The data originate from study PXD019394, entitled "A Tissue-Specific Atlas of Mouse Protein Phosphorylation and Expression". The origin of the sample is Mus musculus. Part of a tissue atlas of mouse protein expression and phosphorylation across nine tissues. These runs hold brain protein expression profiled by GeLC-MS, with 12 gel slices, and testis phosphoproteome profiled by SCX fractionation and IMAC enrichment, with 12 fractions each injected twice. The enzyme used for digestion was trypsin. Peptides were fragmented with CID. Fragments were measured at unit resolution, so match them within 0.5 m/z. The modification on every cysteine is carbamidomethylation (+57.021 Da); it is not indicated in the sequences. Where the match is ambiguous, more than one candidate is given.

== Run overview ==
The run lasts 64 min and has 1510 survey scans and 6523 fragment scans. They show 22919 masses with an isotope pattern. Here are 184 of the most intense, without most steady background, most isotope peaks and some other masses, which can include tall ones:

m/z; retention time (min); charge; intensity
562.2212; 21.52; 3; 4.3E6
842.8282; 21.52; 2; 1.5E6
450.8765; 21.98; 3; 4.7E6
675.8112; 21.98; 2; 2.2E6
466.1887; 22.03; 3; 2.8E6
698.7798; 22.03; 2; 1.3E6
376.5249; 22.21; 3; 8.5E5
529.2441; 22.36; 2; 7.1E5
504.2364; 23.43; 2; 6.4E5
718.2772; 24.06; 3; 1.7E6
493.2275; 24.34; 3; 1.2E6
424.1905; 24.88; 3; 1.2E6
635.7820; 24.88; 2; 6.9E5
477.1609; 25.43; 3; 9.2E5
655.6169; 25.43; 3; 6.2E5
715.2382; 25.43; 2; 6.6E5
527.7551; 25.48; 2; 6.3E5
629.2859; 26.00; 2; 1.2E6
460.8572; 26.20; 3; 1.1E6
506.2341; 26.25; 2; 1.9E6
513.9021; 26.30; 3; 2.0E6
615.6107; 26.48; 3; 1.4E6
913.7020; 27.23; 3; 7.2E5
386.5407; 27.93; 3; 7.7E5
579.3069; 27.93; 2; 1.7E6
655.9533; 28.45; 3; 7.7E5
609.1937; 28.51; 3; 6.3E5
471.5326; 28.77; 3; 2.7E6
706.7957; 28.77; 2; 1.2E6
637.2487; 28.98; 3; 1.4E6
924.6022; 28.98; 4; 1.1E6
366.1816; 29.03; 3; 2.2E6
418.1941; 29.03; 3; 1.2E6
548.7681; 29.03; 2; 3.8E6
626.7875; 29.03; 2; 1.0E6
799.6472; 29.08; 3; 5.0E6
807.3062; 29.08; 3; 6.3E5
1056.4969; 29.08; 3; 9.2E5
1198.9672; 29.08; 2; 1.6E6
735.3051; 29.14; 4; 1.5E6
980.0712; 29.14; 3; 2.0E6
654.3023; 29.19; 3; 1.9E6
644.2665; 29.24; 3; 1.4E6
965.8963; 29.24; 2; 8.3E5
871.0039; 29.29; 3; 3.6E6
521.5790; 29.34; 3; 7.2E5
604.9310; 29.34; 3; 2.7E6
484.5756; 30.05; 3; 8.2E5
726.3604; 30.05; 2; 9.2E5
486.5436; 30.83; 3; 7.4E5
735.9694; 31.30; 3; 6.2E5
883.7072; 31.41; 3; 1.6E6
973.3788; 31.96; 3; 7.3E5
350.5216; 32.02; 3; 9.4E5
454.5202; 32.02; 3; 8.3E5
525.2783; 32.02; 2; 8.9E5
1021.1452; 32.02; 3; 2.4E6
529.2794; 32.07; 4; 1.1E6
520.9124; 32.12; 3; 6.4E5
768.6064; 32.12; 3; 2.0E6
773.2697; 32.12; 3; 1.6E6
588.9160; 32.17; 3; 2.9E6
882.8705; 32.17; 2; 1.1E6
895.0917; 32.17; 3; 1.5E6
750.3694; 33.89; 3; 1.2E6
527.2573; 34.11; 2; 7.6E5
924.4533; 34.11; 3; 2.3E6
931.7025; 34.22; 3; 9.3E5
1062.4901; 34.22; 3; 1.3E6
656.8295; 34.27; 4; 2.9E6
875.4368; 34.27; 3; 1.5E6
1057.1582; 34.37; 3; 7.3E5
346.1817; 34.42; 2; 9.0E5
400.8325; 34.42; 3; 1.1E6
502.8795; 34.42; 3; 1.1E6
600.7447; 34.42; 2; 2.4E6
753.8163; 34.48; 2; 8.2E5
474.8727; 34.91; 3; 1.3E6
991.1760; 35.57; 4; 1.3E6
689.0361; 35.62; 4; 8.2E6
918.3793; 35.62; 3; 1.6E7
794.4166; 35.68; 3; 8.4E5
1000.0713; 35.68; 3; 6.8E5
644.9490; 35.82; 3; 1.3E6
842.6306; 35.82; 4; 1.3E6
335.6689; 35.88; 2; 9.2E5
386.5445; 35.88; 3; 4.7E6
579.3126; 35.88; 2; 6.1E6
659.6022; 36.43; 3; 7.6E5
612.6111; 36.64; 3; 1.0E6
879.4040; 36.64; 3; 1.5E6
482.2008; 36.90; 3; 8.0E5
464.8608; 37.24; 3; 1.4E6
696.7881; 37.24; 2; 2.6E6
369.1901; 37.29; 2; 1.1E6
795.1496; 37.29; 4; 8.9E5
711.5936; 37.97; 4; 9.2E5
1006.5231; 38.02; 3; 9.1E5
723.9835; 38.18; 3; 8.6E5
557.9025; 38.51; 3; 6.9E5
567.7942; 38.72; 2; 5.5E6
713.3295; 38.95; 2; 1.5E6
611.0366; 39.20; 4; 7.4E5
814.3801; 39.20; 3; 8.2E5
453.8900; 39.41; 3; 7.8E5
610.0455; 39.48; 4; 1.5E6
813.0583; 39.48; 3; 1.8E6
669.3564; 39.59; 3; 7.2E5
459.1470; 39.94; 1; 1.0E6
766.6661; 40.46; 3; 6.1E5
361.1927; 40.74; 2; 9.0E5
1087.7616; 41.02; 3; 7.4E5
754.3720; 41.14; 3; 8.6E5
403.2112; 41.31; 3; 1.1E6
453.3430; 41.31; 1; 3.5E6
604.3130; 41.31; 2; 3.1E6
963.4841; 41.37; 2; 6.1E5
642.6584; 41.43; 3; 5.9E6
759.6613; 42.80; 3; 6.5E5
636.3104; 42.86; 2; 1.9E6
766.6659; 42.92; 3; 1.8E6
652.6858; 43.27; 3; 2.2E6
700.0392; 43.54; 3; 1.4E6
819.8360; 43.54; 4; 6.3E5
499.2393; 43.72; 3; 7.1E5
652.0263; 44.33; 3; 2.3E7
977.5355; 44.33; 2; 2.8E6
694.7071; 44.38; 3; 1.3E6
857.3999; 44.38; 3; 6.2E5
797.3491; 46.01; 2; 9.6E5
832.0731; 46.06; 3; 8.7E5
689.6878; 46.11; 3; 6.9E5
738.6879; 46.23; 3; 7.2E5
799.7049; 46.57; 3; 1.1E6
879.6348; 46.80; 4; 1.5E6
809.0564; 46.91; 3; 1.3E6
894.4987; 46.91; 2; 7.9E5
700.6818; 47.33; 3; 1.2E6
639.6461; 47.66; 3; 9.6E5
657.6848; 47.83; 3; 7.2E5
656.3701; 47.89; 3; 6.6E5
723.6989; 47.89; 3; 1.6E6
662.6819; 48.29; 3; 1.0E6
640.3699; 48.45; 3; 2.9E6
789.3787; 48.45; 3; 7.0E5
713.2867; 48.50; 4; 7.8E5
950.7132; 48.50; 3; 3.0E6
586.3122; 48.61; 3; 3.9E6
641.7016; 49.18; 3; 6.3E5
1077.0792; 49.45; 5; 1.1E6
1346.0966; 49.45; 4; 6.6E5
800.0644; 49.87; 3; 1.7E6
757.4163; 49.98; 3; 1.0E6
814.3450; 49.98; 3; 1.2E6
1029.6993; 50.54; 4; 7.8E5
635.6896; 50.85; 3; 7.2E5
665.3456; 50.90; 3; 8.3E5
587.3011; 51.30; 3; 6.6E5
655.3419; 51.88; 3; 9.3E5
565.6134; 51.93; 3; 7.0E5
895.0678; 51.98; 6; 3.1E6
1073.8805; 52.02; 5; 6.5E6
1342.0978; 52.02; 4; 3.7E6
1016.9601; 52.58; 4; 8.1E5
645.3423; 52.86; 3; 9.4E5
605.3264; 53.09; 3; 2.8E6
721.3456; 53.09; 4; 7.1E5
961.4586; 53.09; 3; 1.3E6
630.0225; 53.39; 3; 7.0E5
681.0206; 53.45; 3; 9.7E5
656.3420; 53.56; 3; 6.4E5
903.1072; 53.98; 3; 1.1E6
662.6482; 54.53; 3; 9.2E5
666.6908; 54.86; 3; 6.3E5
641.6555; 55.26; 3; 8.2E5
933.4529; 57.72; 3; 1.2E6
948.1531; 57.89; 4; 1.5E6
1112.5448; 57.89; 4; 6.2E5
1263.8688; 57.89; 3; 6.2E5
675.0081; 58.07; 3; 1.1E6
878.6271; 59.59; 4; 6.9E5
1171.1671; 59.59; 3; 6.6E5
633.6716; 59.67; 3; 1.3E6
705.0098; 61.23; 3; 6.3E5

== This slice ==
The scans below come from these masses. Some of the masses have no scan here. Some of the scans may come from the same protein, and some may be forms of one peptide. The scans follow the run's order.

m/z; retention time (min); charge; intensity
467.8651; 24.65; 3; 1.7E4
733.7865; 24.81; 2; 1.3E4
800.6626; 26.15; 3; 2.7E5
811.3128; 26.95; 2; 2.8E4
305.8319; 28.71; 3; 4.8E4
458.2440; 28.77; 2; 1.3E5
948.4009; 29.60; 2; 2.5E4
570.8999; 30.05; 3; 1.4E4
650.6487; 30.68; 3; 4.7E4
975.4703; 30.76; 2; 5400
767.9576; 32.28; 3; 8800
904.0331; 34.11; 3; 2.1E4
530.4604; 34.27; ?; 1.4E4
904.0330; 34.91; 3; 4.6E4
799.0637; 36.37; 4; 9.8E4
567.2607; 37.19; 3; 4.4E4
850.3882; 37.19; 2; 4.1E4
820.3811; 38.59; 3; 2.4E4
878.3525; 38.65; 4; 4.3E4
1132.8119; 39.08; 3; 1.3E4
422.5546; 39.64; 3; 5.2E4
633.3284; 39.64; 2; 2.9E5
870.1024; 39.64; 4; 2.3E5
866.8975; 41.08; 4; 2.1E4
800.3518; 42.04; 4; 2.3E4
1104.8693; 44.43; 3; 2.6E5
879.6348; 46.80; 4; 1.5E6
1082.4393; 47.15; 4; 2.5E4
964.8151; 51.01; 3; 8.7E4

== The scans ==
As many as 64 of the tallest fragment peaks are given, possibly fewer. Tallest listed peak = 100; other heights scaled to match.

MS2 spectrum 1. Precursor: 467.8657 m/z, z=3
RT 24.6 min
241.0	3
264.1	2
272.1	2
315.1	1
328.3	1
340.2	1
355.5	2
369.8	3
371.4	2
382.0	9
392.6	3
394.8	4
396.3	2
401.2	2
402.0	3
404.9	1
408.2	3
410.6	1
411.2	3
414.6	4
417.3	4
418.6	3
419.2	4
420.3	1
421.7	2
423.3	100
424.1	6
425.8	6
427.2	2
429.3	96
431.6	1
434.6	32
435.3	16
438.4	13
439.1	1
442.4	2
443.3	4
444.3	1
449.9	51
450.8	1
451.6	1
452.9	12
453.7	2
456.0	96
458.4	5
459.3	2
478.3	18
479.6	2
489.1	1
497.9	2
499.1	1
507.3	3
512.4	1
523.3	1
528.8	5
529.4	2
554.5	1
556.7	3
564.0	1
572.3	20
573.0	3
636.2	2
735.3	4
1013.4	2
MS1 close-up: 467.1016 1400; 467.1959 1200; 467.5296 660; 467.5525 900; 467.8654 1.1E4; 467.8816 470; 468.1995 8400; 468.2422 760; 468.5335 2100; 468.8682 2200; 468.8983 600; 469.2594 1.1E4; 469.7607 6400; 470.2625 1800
Putative peptide: EESTS(+79.97)CTRVPR
Estimated probability: 0.70
Alternatives: EEST(+79.97)SCTRVPR (confidence 0.10); EESTSCT(+79.97)RVPR (confidence 0.10); EES(+79.97)TSCTRVPR (confidence 0.05)
The doubt is over which residue is modified.
Peak annotations, taking the likeliest candidate: 241.0 is b2-H2O, 272.1 is y2, 371.4 is y3, 382.0 is y9^3, 394.8 is y6^2, 435.3 is prec-H3PO4^3, 438.4 is b7^2, 478.3 is y7^2, 528.8 is y8^2, 572.3 is y9^2

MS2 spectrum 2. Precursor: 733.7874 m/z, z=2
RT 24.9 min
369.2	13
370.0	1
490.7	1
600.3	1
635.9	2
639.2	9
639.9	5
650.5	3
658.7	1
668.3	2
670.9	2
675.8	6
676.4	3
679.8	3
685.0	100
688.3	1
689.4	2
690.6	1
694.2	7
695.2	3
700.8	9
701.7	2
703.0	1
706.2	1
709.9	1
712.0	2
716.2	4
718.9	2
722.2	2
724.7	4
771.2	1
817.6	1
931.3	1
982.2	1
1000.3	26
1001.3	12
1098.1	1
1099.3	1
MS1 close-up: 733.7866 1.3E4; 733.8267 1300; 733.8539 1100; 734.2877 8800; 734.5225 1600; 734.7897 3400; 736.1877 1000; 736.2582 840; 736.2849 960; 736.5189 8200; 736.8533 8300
Putative peptide: (-17.03)-QSQCAGRCS(+79.97)PPR
Estimated probability: 0.90
Peak annotations: 369.2 is y3, 685.0 is prec-H3PO4^2, 724.7 is prec-H2O^2, 1000.3 is b9-H3PO4, 1001.3 is b9-H3PO4 13C

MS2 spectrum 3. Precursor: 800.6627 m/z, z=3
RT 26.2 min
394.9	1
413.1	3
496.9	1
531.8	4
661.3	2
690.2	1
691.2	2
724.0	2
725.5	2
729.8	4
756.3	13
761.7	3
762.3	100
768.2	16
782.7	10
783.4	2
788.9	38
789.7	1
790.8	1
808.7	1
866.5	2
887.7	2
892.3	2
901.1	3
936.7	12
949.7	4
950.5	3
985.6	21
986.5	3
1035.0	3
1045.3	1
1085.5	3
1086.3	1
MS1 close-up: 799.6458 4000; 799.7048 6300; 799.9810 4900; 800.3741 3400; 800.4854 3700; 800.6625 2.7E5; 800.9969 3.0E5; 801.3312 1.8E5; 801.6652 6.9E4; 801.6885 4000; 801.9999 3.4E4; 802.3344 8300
Putative peptide: ETTVAS(+79.97)DS(+79.97)EEEAGKEESSVKK
Estimated probability: 0.60
Alternatives: ETTVAS(+79.97)DSEEEAGKEESS(+79.97)VKK (confidence 0.10); ETTVAS(+79.97)DSEEEAGKEES(+79.97)SVKK (confidence 0.10); another sequence or form (confidence 0.20)
The doubt is over which residue is modified.
Peak annotations, taking the likeliest candidate: 531.8 is y10^2, 756.3 is a7, 768.2 is prec-H3PO4^3, 788.9 is b14-H2O^2, 866.5 is y15^2, 901.1 is y16-H3PO4^2, 936.7 is y17-H3PO4^2, 949.7 is y16^2, 985.6 is y17^2, 1035.0 is y18^2, 1085.5 is y19^2

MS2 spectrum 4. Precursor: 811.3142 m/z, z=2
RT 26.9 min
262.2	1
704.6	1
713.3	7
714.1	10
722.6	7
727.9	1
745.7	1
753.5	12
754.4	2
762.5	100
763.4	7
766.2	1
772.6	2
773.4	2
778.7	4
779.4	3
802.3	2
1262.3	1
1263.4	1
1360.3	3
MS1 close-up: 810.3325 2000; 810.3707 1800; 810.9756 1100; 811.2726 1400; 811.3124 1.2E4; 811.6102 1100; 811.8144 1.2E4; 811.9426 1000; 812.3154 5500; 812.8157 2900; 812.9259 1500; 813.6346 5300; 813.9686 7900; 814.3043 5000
Putative peptide: S(+79.97)RSASS(+79.97)LHVCDSR
Estimated probability: 0.25
Alternatives: S(+79.97)RSAS(+79.97)SLHVCDSR (confidence 0.20); S(+79.97)RS(+79.97)ASSLHVCDSR (confidence 0.15); SRS(+79.97)ASS(+79.97)LHVCDSR (confidence 0.05); another sequence or form (confidence 0.35)
The doubt is over which residue is modified.
Peak annotations, taking the likeliest candidate: 262.2 is y2, 762.5 is prec-H3PO4^2, 1360.3 is b11

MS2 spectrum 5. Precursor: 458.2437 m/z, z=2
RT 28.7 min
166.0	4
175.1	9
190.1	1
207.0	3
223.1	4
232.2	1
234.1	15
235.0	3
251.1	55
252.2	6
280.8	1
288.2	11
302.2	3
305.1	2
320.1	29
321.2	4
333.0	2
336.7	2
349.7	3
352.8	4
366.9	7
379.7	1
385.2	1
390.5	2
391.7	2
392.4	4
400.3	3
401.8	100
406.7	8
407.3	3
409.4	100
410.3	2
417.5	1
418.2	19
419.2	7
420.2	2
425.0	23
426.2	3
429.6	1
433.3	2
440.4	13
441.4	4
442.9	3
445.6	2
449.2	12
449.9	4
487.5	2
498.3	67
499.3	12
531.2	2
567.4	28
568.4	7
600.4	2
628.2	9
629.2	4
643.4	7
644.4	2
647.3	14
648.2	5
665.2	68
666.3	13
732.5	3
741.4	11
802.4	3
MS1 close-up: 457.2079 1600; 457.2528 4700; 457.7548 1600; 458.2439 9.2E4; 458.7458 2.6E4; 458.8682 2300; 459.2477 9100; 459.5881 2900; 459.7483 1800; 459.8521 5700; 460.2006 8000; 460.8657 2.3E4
Putative peptide: IHS(+79.97)PIIR
Estimated probability: 0.95
Peak annotations: 175.1 is y1, 223.1 is a2, 251.1 is b2, 288.2 is y2, 320.1 is b3-H3PO4, 400.3 is b3-H2O, 401.8 is y6^2, 409.4 is prec-H3PO4^2, 418.2 is b3, 419.2 is b3 13C, 449.2 is prec-H2O^2, 498.3 is y4, 499.3 is y4 13C, 567.4 is y5-H3PO4, 568.4 is y5-H3PO4 13C, 628.2 is b5, 629.2 is b5 13C, 643.4 is b6-H3PO4, 644.4 is b6-H3PO4 13C, 647.3 is y5-H2O, 648.2 is y5-H2O 13C, 665.2 is y5, 666.3 is y5 13C, 741.4 is b6, 802.4 is y6

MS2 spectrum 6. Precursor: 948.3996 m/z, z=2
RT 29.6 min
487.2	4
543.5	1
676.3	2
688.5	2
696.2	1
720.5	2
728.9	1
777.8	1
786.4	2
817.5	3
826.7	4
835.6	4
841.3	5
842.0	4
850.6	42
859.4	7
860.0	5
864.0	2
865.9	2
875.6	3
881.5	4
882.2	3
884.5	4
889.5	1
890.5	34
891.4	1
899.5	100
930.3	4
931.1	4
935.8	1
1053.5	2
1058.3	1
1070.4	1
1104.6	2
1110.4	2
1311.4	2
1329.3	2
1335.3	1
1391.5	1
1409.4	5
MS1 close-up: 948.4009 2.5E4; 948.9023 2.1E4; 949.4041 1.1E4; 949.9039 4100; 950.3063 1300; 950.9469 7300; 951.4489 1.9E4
Putative peptide: WGSRPS(+79.97)SS(+79.97)KSDTALEK
Estimated probability: 0.25
Alternatives: WGSRPS(+79.97)SSKS(+79.97)DTALEK (confidence 0.25); WGSRPSS(+79.97)SKS(+79.97)DTALEK (confidence 0.10); WGSRPSS(+79.97)S(+79.97)KSDTALEK (confidence 0.10); another sequence or form (confidence 0.30)
The doubt is over which residue is modified.
Peak annotations, taking the likeliest candidate: 487.2 is b4, 676.3 is y6, 875.6 is b15^2, 899.5 is prec-H3PO4^2

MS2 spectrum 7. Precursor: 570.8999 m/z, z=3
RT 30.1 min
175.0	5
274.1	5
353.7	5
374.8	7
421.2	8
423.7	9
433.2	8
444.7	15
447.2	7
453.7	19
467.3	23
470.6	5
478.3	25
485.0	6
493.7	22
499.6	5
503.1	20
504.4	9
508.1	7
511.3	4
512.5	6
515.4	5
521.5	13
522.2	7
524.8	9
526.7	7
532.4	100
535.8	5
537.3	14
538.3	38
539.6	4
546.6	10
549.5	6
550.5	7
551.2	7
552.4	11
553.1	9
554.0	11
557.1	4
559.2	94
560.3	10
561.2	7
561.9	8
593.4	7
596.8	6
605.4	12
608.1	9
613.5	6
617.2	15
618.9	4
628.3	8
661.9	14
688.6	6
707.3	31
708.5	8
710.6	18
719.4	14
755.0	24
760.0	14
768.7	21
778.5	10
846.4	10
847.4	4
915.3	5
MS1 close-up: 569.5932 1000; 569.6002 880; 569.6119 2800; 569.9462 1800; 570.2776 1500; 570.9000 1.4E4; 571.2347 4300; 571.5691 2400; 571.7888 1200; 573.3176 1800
Putative peptide: HSGPNS(+79.97)ADSANDGFVR
Estimated probability: 0.55
Alternatives: HS(+79.97)GPNSADSANDGFVR (confidence 0.45)
The doubt is over which residue is modified.
Peak annotations, taking the likeliest candidate: 175.0 is y1, 274.1 is y2, 374.8 is b8-H3PO4^2, 421.2 is y3, 423.7 is b8^2, 433.2 is y8^2, 453.7 is b10-H3PO4^2, 467.3 is b9^2, 478.3 is y4, 493.7 is b10-H2O^2, 503.1 is b10^2, 538.3 is prec-H3PO4^3, 559.2 is b11^2, 593.4 is y5, 596.8 is b13-H3PO4^2, 617.2 is b12^2, 707.3 is y6, 708.5 is y6 13C, 719.4 is b14^2, 760.0 is b15-H2O^2, 768.7 is b15^2, 778.5 is y7, 846.4 is b8, 915.3 is b9-H2O

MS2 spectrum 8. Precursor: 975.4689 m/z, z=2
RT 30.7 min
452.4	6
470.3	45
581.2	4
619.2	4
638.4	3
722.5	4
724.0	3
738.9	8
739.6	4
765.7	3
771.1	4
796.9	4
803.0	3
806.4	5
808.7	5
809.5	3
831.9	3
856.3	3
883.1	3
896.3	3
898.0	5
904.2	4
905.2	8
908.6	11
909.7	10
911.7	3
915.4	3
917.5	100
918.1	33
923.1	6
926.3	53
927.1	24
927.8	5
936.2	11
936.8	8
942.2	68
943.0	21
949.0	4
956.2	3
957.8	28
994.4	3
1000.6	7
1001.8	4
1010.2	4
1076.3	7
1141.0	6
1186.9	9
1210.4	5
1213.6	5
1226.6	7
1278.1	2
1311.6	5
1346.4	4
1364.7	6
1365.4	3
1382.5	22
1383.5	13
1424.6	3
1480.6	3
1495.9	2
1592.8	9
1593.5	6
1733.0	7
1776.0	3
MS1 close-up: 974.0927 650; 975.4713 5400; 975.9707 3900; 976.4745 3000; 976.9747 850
Putative peptide: AKGTPALTSEAAQSS(+79.97)PPTR
Estimated probability: 0.95
Peak annotations: 452.4 is y4-H2O, 470.3 is y4, 619.2 is y5-H2O, 722.5 is b8-H2O, 796.9 is y15^2, 896.3 is y9-H3PO4, 926.3 is prec-H3PO4^2, 994.4 is y9, 1210.4 is y11, 1213.6 is y12-H3PO4, 1226.6 is b13, 1311.6 is y12, 1382.5 is b15-H3PO4, 1383.5 is b15-H3PO4 13C, 1424.6 is y13, 1480.6 is b15, 1592.8 is y15, 1776.0 is b18

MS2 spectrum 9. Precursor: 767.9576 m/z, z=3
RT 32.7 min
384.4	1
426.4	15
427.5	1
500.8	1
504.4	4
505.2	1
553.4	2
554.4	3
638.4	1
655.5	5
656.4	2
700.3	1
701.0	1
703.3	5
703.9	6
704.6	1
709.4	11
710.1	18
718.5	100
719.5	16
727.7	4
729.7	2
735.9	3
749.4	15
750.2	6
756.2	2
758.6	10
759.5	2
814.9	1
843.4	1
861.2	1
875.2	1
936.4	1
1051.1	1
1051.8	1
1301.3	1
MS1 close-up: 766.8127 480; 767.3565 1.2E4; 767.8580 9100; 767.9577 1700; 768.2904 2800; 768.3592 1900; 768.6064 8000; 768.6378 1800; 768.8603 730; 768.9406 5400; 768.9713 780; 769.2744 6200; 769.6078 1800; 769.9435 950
Putative peptide: EADDDEEADDDVSEMPS(+79.97)PKK
Estimated probability: 0.80
Alternatives: EADDDEEADDDVS(+79.97)EMPSPKK (confidence 0.10)
The doubt is over which residue is modified.
Peak annotations, taking the likeliest candidate: 553.4 is b10^2, 703.9 is b13^2, 749.4 is y6-H2O

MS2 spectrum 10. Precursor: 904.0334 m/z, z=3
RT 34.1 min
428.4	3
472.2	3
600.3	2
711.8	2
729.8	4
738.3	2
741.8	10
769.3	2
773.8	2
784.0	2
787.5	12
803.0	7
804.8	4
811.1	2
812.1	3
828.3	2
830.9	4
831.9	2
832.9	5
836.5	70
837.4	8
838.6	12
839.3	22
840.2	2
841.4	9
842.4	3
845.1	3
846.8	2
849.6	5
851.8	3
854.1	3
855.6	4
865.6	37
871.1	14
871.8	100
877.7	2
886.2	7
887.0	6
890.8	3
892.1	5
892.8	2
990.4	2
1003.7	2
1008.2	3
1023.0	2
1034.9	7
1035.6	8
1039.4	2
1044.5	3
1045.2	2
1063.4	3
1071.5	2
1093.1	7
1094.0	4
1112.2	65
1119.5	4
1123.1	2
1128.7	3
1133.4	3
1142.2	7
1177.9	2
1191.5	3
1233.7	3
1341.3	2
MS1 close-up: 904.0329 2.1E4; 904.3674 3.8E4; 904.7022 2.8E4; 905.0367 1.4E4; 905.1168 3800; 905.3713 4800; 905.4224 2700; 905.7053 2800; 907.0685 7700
Putative peptide: LSKS(+79.97)GSEDEMKDADES(+79.97)PGSGDAPLK
Estimated probability: 0.40
Alternatives: LSKSGS(+79.97)EDEMKDADES(+79.97)PGSGDAPLK (confidence 0.35); LS(+79.97)KSGSEDEMKDADES(+79.97)PGSGDAPLK (confidence 0.20)
The doubt is over which residue is modified.
Peak annotations, taking the likeliest candidate: 428.4 is y4, 600.3 is y6, 729.8 is b13^2, 738.3 is b14-H3PO4^2, 769.3 is b7, 784.0 is y15^2, 787.5 is b14^2, 803.0 is b15-H3PO4^2, 841.4 is y9, 842.4 is y9 13C, 871.8 is prec-H3PO4^3, 886.2 is b16-H3PO4^2, 990.4 is y10-H2O, 1035.6 is b20-H3PO4^2, 1093.1 is b21-H3PO4^2, 1119.5 is y11-H2O, 1128.7 is b22-H3PO4^2, 1142.2 is b21^2, 1191.5 is y22^2, 1233.7 is b24-H3PO4^2

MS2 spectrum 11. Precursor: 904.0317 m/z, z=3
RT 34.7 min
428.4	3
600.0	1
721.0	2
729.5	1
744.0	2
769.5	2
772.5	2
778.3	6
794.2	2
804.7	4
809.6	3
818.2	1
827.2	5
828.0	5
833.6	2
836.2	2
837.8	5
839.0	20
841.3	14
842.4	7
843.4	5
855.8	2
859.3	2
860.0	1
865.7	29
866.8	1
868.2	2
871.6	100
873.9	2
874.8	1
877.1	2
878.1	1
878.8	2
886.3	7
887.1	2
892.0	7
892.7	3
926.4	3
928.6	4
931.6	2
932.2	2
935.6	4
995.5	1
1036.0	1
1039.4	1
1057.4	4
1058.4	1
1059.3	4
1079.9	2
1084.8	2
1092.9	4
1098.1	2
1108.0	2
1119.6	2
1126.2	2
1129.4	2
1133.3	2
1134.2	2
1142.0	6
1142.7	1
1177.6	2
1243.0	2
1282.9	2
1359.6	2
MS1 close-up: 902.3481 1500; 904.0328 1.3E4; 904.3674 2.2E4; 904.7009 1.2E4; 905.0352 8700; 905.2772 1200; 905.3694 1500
Putative peptide: LSKS(+79.97)GS(+79.97)EDEMKDADESPGSGDAPLK
Estimated probability: 0.40
Alternatives: LS(+79.97)KSGS(+79.97)EDEMKDADESPGSGDAPLK (confidence 0.35); LS(+79.97)KS(+79.97)GSEDEMKDADESPGSGDAPLK (confidence 0.20)
The doubt is over which residue is modified.
Peak annotations, taking the likeliest candidate: 428.4 is y4, 778.3 is b14-H3PO4^2, 809.6 is y16^2, 827.2 is b14^2, 841.3 is y9, 842.4 is y9 13C, 865.7 is y17-NH3^2, 871.6 is prec-H3PO4^3, 873.9 is y17^2, 886.3 is b16-H3PO4^2, 892.0 is b15^2, 926.4 is b16-H2O^2, 928.6 is y10, 1057.4 is y11, 1058.4 is y11 13C, 1092.9 is b21-H3PO4^2, 1108.0 is y21^2, 1142.0 is b21^2

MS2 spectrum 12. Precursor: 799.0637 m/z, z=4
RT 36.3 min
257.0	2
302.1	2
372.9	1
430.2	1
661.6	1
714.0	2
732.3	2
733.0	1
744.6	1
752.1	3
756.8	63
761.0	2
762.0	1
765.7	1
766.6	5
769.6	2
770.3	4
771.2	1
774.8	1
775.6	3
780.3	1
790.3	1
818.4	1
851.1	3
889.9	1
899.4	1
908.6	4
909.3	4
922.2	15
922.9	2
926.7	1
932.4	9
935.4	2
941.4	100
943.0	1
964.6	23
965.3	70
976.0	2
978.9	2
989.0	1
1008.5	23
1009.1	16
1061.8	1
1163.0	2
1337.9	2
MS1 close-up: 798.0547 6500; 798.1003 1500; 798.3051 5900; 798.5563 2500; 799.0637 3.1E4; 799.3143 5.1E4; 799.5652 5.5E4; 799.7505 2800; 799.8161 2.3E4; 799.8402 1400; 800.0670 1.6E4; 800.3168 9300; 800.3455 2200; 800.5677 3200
Putative peptide: GLMAGGRPEGQYS(+79.97)EDEDTDT(+79.97)EEYREAK
Estimated probability: 0.30
Alternatives: GLMAGGRPEGQYS(+79.97)EDEDT(+79.97)DTEEYREAK (confidence 0.25); GLMAGGRPEGQYS(+79.97)EDEDTDTEEY(+79.97)REAK (confidence 0.15); GLMAGGRPEGQYSEDEDT(+79.97)DT(+79.97)EEYREAK (confidence 0.10); another sequence or form (confidence 0.20)
The doubt is over which residue is modified.
Peak annotations, taking the likeliest candidate: 756.8 is y17^3, 775.6 is y18^3, 851.1 is y20^3, 909.3 is b10-NH3, 922.2 is y22^3, 932.4 is y24-H3PO4^3, 941.4 is y23^3, 964.6 is y24^3, 976.0 is y25-H3PO4^3, 1008.5 is y25^3

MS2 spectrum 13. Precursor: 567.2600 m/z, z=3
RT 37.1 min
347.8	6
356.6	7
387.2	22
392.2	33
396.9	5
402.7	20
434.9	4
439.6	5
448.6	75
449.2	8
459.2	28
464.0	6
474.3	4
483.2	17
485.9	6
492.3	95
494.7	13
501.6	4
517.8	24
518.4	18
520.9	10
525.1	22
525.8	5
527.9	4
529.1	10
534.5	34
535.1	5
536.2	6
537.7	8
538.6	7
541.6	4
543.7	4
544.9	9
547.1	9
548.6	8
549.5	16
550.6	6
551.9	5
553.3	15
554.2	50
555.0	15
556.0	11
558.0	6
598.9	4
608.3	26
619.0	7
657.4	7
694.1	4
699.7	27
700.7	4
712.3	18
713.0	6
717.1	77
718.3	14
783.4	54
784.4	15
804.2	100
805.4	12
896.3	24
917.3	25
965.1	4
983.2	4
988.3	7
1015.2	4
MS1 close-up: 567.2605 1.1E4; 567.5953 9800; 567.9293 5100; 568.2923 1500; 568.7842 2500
Putative peptide: HLSSSTVAISYS(+79.97)PDR
Estimated probability: 0.85
Alternatives: another sequence or form (confidence 0.15)
Peak annotations: 356.6 is b7^2, 387.2 is y3, 392.2 is b8^2, 402.7 is y6^2, 448.6 is b9^2, 459.2 is y7^2, 483.2 is b10-H2O^2, 492.3 is b10^2, 494.7 is y8^2, 534.5 is prec-H3PO4^3, 554.2 is y4, 555.0 is y4 13C, 608.3 is b12-H3PO4^2, 712.3 is b7, 717.1 is y5, 718.3 is y5 13C, 783.4 is b8, 784.4 is b8 13C, 804.2 is y6, 805.4 is y6 13C, 896.3 is b9, 917.3 is y7, 988.3 is y8

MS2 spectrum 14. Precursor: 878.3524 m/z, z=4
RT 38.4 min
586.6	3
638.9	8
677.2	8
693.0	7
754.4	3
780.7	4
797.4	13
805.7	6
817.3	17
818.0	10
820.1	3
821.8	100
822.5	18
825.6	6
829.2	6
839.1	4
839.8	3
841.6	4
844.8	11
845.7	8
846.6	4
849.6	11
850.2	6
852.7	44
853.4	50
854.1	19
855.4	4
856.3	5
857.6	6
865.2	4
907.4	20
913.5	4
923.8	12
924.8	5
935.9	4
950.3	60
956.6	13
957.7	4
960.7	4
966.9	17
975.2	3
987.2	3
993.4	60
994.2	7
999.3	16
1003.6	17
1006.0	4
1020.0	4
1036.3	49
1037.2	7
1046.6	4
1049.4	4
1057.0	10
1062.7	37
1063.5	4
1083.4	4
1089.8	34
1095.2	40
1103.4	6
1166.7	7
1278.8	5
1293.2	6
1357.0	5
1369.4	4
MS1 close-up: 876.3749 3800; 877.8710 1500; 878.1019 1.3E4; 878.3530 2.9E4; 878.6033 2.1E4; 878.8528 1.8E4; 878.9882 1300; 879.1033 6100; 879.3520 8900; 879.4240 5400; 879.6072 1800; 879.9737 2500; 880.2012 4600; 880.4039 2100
Putative peptide: no confident match

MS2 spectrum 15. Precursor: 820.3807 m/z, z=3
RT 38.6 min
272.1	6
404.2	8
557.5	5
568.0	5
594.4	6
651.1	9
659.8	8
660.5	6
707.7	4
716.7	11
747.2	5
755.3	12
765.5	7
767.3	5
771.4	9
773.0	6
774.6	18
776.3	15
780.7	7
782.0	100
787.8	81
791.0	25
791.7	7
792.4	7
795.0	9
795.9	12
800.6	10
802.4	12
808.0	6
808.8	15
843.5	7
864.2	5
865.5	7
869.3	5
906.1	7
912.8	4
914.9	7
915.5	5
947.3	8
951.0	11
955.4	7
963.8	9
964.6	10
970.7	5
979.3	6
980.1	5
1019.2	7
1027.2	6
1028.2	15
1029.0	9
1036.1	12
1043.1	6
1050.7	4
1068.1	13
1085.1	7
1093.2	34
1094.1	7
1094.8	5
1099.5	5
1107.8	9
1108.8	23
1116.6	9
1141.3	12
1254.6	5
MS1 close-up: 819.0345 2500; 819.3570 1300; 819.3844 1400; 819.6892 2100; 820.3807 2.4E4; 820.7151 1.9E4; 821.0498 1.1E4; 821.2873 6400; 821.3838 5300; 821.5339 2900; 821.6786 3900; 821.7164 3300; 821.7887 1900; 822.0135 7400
Putative peptide: VKATS(+79.97)PKSPSAALNDS(+79.97)LVECPK
Estimated probability: 0.75
Alternatives: VKATSPKS(+79.97)PSAALNDS(+79.97)LVECPK (confidence 0.10); VKAT(+79.97)SPKSPSAALNDS(+79.97)LVECPK (confidence 0.10)
The doubt is over which residue is modified.
Peak annotations, taking the likeliest candidate: 404.2 is y3, 568.0 is b11^2, 651.1 is b13-H2O^2, 659.8 is b13^2, 716.7 is b14^2, 774.6 is b15^2, 787.8 is prec-H3PO4^3, 791.0 is y14^2, 792.4 is b7, 808.8 is b16-H3PO4^2, 865.5 is b17-H3PO4^2, 947.3 is y17^2, 963.8 is b18^2, 1108.8 is b20^2, 1116.6 is y20^2, 1141.3 is y9, 1254.6 is y10

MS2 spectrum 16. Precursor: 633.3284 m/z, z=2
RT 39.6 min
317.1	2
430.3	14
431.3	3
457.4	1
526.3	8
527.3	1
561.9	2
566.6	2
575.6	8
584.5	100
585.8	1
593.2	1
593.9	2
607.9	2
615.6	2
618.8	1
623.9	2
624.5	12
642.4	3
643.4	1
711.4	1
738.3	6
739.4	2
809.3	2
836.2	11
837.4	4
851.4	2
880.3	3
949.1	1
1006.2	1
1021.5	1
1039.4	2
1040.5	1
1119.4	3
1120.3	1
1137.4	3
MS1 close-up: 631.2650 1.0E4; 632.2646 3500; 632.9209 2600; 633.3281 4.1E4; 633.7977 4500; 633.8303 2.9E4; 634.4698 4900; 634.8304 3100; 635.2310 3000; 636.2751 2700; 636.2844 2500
Putative peptide: KGSLAS(+79.97)PDLGLK
Estimated probability: 0.99
Peak annotations: 317.1 is y3, 430.3 is y4, 431.3 is y4 13C, 526.3 is b6-H3PO4, 584.5 is prec-H3PO4^2, 624.5 is prec-H2O^2, 642.4 is y6, 643.4 is y6 13C, 711.4 is y7-H3PO4, 738.3 is b8-H3PO4, 739.4 is b8-H3PO4 13C, 836.2 is b8, 837.4 is b8 13C, 851.4 is b9-H3PO4, 880.3 is y8, 1021.5 is b11-H3PO4, 1039.4 is y11-H3PO4, 1040.5 is y11-H3PO4 13C, 1137.4 is y11

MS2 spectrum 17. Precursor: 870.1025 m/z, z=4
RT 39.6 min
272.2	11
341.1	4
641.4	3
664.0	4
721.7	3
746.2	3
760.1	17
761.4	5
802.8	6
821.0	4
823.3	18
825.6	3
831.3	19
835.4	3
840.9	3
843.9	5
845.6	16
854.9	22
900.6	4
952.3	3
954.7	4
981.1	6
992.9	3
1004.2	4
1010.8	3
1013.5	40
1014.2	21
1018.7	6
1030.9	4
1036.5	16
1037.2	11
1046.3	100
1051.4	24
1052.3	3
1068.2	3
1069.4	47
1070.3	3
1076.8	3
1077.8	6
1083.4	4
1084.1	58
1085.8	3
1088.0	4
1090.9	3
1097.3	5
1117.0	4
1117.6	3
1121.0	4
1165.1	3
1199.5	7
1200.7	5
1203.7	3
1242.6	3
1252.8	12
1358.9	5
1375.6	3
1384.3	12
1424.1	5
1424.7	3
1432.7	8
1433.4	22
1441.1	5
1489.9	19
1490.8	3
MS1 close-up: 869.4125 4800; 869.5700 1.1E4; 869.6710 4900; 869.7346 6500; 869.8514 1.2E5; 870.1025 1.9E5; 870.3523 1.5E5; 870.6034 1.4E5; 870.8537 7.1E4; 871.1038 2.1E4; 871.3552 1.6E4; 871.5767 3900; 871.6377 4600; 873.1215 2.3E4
Putative peptide: no peptide assigned

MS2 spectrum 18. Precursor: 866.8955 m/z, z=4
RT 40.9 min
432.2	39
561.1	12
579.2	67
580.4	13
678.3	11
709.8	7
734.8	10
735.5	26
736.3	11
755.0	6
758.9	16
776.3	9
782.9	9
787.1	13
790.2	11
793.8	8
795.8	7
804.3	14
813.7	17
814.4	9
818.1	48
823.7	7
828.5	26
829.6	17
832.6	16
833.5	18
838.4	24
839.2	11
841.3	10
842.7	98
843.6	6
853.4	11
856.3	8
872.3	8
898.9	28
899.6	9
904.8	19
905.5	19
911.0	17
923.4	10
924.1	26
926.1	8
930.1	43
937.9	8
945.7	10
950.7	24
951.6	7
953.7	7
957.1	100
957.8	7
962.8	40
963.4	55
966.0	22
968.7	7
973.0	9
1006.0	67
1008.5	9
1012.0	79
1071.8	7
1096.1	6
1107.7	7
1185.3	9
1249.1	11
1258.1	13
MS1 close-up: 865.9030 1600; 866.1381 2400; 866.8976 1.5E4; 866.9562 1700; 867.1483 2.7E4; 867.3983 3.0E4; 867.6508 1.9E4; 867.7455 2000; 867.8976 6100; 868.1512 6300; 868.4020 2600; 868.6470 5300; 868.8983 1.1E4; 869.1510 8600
Putative peptide: ESILHSS(+79.97)PSAAPKRT(+79.97)PEPPGSVESQGVFPCR
Estimated probability: 0.30
Alternatives: ESILHSS(+79.97)PS(+79.97)AAPKRTPEPPGSVESQGVFPCR (confidence 0.15); ESILHSSPS(+79.97)AAPKRT(+79.97)PEPPGSVESQGVFPCR (confidence 0.15); ESILHS(+79.97)SPSAAPKRT(+79.97)PEPPGSVESQGVFPCR (confidence 0.10); another sequence or form (confidence 0.30)
The doubt is over which residue is modified.
Peak annotations, taking the likeliest candidate: 432.2 is y3, 579.2 is y4, 678.3 is y5, 735.5 is y6, 758.9 is y14^2, 823.7 is y15^2, 833.5 is b8-H3PO4, 842.7 is prec-H3PO4^4, 926.1 is b17-H3PO4^2, 930.1 is b26^3 or y26-H3PO4^3, 950.7 is y8, 951.6 is y8 13C, 953.7 is y17-H2O^2, 962.8 is y17^2 or y26^3, 966.0 is b17-H2O^2, 1008.5 is y27^3, 1012.0 is b28^3, 1249.1 is b23-H2O^2, 1258.1 is b23^2

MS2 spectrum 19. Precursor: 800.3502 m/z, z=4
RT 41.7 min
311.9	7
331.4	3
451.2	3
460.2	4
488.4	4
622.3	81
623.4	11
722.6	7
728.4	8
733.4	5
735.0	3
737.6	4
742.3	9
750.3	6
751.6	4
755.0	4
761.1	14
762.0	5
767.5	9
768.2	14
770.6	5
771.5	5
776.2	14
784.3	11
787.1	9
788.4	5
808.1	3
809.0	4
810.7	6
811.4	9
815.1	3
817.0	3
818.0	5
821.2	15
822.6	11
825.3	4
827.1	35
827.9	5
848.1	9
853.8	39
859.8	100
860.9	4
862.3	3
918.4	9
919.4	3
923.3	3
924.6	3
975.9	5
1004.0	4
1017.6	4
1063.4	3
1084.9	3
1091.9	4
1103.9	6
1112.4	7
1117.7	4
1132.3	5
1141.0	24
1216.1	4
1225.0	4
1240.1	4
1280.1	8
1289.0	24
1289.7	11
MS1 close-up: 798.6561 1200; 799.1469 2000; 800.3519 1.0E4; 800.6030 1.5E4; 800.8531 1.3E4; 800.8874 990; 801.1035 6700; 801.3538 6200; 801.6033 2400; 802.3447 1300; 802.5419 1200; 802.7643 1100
Putative peptide: MGRFPVREDLS(+79.97)DVT(+79.97)DEDTGPAQPPPPSK
Estimated probability: 0.80
Alternatives: MGRFPVREDLS(+79.97)DVTDEDT(+79.97)GPAQPPPPSK (confidence 0.10)
The doubt is over which residue is modified.
Peak annotations, taking the likeliest candidate: 622.3 is y6, 623.4 is y6 13C, 742.3 is b12^2 or b18^3, 750.3 is y7, 761.1 is b19^3, 776.2 is prec-H3PO4^4, 784.3 is b21-H3PO4^3, 809.0 is y15^2, 821.2 is y8, 827.1 is b22-H3PO4^3, 853.8 is b22-H2O^3, 859.8 is b22^3, 918.4 is y9, 919.4 is y9 13C, 1063.4 is b18-H3PO4^2, 1091.9 is b19-H3PO4^2, 1112.4 is b18^2, 1141.0 is b19^2, 1225.0 is b21^2, 1240.1 is b22-H3PO4^2, 1280.1 is b22-H2O^2, 1289.0 is b22^2

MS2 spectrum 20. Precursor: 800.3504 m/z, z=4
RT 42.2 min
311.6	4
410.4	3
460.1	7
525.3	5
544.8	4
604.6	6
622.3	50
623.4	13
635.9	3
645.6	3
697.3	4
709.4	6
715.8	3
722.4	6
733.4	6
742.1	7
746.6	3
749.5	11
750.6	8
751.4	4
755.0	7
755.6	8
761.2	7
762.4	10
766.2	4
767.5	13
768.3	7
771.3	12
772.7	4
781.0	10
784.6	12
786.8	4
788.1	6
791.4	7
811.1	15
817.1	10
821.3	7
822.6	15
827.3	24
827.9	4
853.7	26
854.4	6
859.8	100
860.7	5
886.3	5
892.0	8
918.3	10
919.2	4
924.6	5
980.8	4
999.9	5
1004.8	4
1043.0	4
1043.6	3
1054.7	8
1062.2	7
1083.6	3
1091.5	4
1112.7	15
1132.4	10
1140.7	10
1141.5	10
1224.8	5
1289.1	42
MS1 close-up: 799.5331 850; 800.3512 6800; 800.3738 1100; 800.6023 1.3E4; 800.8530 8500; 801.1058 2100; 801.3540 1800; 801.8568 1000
Putative peptide: MGRFPVREDLS(+79.97)DVT(+79.97)DEDTGPAQPPPPSK
Estimated probability: 0.80
Alternatives: MGRFPVREDLS(+79.97)DVTDEDT(+79.97)GPAQPPPPSK (confidence 0.10)
The doubt is over which residue is modified.
Peak annotations, taking the likeliest candidate: 311.6 is y6^2, 525.3 is y5, 544.8 is b9^2, 622.3 is y6, 623.4 is y6 13C, 635.9 is b11-H3PO4^2, 784.6 is b21-H3PO4^3, 817.1 is b21^3, 821.3 is y8, 827.3 is b7-NH3 or b22-H3PO4^3, 859.8 is b22^3 or b23-H3PO4^3, 892.0 is b23^3 or b24-H3PO4^3, 918.3 is y9, 919.2 is y9 13C, 1112.7 is b18^2, 1132.4 is b19-NH3^2 or b19-H2O^2, 1140.7 is b20-H3PO4^2 or b19^2, 1289.1 is b22^2

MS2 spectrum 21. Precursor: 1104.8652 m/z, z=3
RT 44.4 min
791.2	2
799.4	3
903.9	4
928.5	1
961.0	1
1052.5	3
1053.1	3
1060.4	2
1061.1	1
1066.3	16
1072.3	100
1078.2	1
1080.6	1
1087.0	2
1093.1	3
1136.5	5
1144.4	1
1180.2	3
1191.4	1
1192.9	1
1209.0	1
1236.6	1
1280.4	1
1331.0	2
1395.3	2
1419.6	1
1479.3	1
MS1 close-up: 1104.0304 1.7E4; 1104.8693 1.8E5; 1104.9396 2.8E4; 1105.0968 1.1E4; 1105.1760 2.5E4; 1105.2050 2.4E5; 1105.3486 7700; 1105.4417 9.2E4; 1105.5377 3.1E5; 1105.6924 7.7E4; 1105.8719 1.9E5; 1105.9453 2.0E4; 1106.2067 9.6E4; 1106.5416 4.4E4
Putative peptide: RTVS(+79.97)ETSLSPAPSLPEAAQRPEEPVPEAMR
Estimated probability: 0.50
Alternatives: RT(+79.97)VSETSLSPAPSLPEAAQRPEEPVPEAMR (confidence 0.15); RTVSETS(+79.97)LSPAPSLPEAAQRPEEPVPEAMR (confidence 0.10); RTVSET(+79.97)SLSPAPSLPEAAQRPEEPVPEAMR (confidence 0.05); another sequence or form (confidence 0.20)
The doubt is over which residue is modified.
Peak annotations, taking the likeliest candidate: 799.4 is y7, 1052.5 is y19^2, 1072.3 is prec-H3PO4^3, 1180.2 is y22^2

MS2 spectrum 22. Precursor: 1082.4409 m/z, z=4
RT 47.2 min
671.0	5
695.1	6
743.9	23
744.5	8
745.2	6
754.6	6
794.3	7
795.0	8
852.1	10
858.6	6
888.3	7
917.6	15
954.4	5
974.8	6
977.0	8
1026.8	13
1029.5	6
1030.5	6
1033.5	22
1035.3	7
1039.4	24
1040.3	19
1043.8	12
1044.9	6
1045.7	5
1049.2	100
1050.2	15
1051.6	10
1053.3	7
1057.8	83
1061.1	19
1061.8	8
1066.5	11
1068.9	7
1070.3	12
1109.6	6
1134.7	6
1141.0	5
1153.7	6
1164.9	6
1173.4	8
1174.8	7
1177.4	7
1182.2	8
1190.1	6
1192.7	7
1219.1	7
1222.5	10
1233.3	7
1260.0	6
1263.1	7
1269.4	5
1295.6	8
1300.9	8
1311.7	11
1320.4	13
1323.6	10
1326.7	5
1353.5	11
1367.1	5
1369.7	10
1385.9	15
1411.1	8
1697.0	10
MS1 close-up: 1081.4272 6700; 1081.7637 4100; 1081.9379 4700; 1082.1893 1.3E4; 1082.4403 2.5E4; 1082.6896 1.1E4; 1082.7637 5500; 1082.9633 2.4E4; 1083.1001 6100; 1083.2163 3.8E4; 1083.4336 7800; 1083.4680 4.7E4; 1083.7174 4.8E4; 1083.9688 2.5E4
Putative peptide: AVS(+79.97)DWIDEQEKGNSELS(+79.97)EAENMDTPPDDESKEGAGEQK as its M+2 isotope
Estimated probability: 0.40
Alternatives: AVSDWIDEQEKGNS(+79.97)ELS(+79.97)EAENMDTPPDDESKEGAGEQK as its M+2 isotope (confidence 0.30); AVS(+79.97)DWIDEQEKGNS(+79.97)ELSEAENMDTPPDDESKEGAGEQK as its M+2 isotope (confidence 0.15); another sequence or form (confidence 0.15)
The doubt is over which residue is modified.
Peak annotations, taking the likeliest candidate: 671.0 is b12-H3PO4^2, 743.9 is y14^2, 852.1 is y16^2, 917.6 is y17^2, 1039.4 is y19^2, 1057.8 is prec-H3PO4^4, 1173.4 is y22-H3PO4^2, 1177.4 is y11, 1222.5 is y22^2, 1263.1 is b22-H3PO4^2, 1320.4 is b23-H3PO4^2, 1353.5 is a11, 1369.7 is b23^2, 1385.9 is y36^3 or y37-H3PO4^3, 1411.1 is b24-H2O^2, 1697.0 is b29^2

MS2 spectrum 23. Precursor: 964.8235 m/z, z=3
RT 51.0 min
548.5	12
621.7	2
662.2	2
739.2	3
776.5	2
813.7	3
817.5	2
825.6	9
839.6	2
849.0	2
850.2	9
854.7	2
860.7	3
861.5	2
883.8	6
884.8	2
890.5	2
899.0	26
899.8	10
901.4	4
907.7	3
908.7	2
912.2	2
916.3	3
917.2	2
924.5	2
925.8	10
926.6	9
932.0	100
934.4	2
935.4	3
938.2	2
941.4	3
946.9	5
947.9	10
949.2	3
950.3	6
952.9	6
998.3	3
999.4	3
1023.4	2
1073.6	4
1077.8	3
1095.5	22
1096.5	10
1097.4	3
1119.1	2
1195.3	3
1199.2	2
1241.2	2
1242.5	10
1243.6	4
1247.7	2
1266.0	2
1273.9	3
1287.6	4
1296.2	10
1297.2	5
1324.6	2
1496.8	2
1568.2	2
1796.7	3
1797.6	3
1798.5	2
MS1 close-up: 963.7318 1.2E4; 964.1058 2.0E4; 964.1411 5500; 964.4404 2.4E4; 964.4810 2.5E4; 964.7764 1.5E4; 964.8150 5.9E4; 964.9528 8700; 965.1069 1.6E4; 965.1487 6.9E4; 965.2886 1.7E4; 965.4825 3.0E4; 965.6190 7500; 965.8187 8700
Putative peptide: TAKPTYLGS(+79.97)PVKYYFPPIANEETPK as its M+1 isotope
Estimated probability: 0.50
Alternatives: TAKPTY(+79.97)LGSPVKYYFPPIANEETPK as its M+1 isotope (confidence 0.25); TAKPT(+79.97)YLGSPVKYYFPPIANEETPK as its M+1 isotope (confidence 0.15)
The doubt is over which residue is modified.
Peak annotations, taking the likeliest candidate: 548.5 is y10^2 or b10^2, 825.6 is b14^2, 850.2 is b15-H3PO4^2, 932.0 is prec-H3PO4^3, 947.9 is b16^2, 1095.5 is y10, 1242.5 is y11, 1243.6 is y11 13C, 1273.9 is b22^2, 1296.2 is y22^2, 1796.7 is b15, 1797.6 is b15 13C

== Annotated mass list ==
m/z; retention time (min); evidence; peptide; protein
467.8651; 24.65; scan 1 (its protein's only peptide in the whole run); EESTS(+79.97)CTRVPR (site uncertain); Mageb4 (rests on one peptide)
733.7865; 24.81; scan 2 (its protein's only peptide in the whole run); (-17.03)-QSQCAGRCS(+79.97)PPR; Ahdc1 (rests on one peptide)
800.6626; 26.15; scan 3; ETTVAS(+79.97)DS(+79.97)EEEAGKEESSVKK (site uncertain); Iws1
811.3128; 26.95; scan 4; S(+79.97)RSASS(+79.97)LHVCDSR (only a guess); Srsf11, if the peptide is right
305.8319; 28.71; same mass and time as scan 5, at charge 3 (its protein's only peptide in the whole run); IHS(+79.97)PIIR; Brd4 (rests on one peptide)
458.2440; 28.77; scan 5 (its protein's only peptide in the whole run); IHS(+79.97)PIIR; Brd4 (rests on one peptide)
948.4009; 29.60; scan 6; WGSRPS(+79.97)SS(+79.97)KSDTALEK (only a guess); Cep55, if the peptide is right
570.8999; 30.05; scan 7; HSGPNS(+79.97)ADSANDGFVR (site uncertain); Hnrnpf
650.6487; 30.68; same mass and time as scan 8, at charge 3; AKGTPALTSEAAQSS(+79.97)PPTR; Radil
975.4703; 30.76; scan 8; AKGTPALTSEAAQSS(+79.97)PPTR; Radil
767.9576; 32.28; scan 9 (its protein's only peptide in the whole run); EADDDEEADDDVSEMPS(+79.97)PKK (site uncertain); Dnmt1 (rests on one peptide)
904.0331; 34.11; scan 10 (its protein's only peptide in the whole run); LSKS(+79.97)GSEDEMKDADES(+79.97)PGSGDAPLK (site uncertain); Clgn (rests on one peptide)
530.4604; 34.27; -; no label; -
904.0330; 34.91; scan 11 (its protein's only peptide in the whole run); LSKS(+79.97)GS(+79.97)EDEMKDADESPGSGDAPLK (site uncertain); Clgn (rests on one peptide)
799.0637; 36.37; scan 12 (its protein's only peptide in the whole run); GLMAGGRPEGQYS(+79.97)EDEDTDT(+79.97)EEYREAK (only a guess); Ric8a, if the peptide is right (rests on one peptide)
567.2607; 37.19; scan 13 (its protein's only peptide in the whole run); HLSSSTVAISYS(+79.97)PDR; Map7d2 (rests on one peptide)
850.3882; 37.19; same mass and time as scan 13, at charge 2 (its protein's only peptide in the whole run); HLSSSTVAISYS(+79.97)PDR; Map7d2 (rests on one peptide)
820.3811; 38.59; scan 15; VKATS(+79.97)PKSPSAALNDS(+79.97)LVECPK (site uncertain); Cep55
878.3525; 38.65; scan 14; no label; -
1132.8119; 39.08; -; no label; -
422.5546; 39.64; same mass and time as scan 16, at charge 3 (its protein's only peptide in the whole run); KGSLAS(+79.97)PDLGLK; Tdrd6 (rests on one peptide)
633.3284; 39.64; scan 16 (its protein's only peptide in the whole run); KGSLAS(+79.97)PDLGLK; Tdrd6 (rests on one peptide)
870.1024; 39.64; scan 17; no label; -
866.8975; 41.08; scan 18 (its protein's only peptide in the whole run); ESILHSS(+79.97)PSAAPKRT(+79.97)PEPPGSVESQGVFPCR (only a guess); Znf541, if the peptide is right (rests on one peptide)
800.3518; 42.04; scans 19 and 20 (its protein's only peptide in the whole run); MGRFPVREDLS(+79.97)DVT(+79.97)DEDTGPAQPPPPSK (site uncertain); Rabl6 (rests on one peptide)
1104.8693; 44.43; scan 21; RTVS(+79.97)ETSLSPAPSLPEAAQRPEEPVPEAMR (site uncertain); Radil
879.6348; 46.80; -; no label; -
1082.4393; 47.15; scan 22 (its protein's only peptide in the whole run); AVS(+79.97)DWIDEQEKGNSELS(+79.97)EAENMDTPPDDESKEGAGEQK as its M+2 isotope (site uncertain); Ilf3 (rests on one peptide)
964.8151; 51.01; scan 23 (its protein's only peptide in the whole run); TAKPTYLGS(+79.97)PVKYYFPPIANEETPK as its M+1 isotope (site uncertain); Map7d2 (rests on one peptide)

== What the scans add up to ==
- Scans 8 and 21: 2 peptides of Ras-associating and dilute domain-containing protein (Radil, Q69Z89). These scans cover residues 221-239 and 242-271 of its 1099 residues.
- Scans 13 and 23: 2 peptides of MAP7 domain-containing protein 2 (Map7d2, A2AG50). These scans cover residues 237-251 and 349-373 of its 781 residues.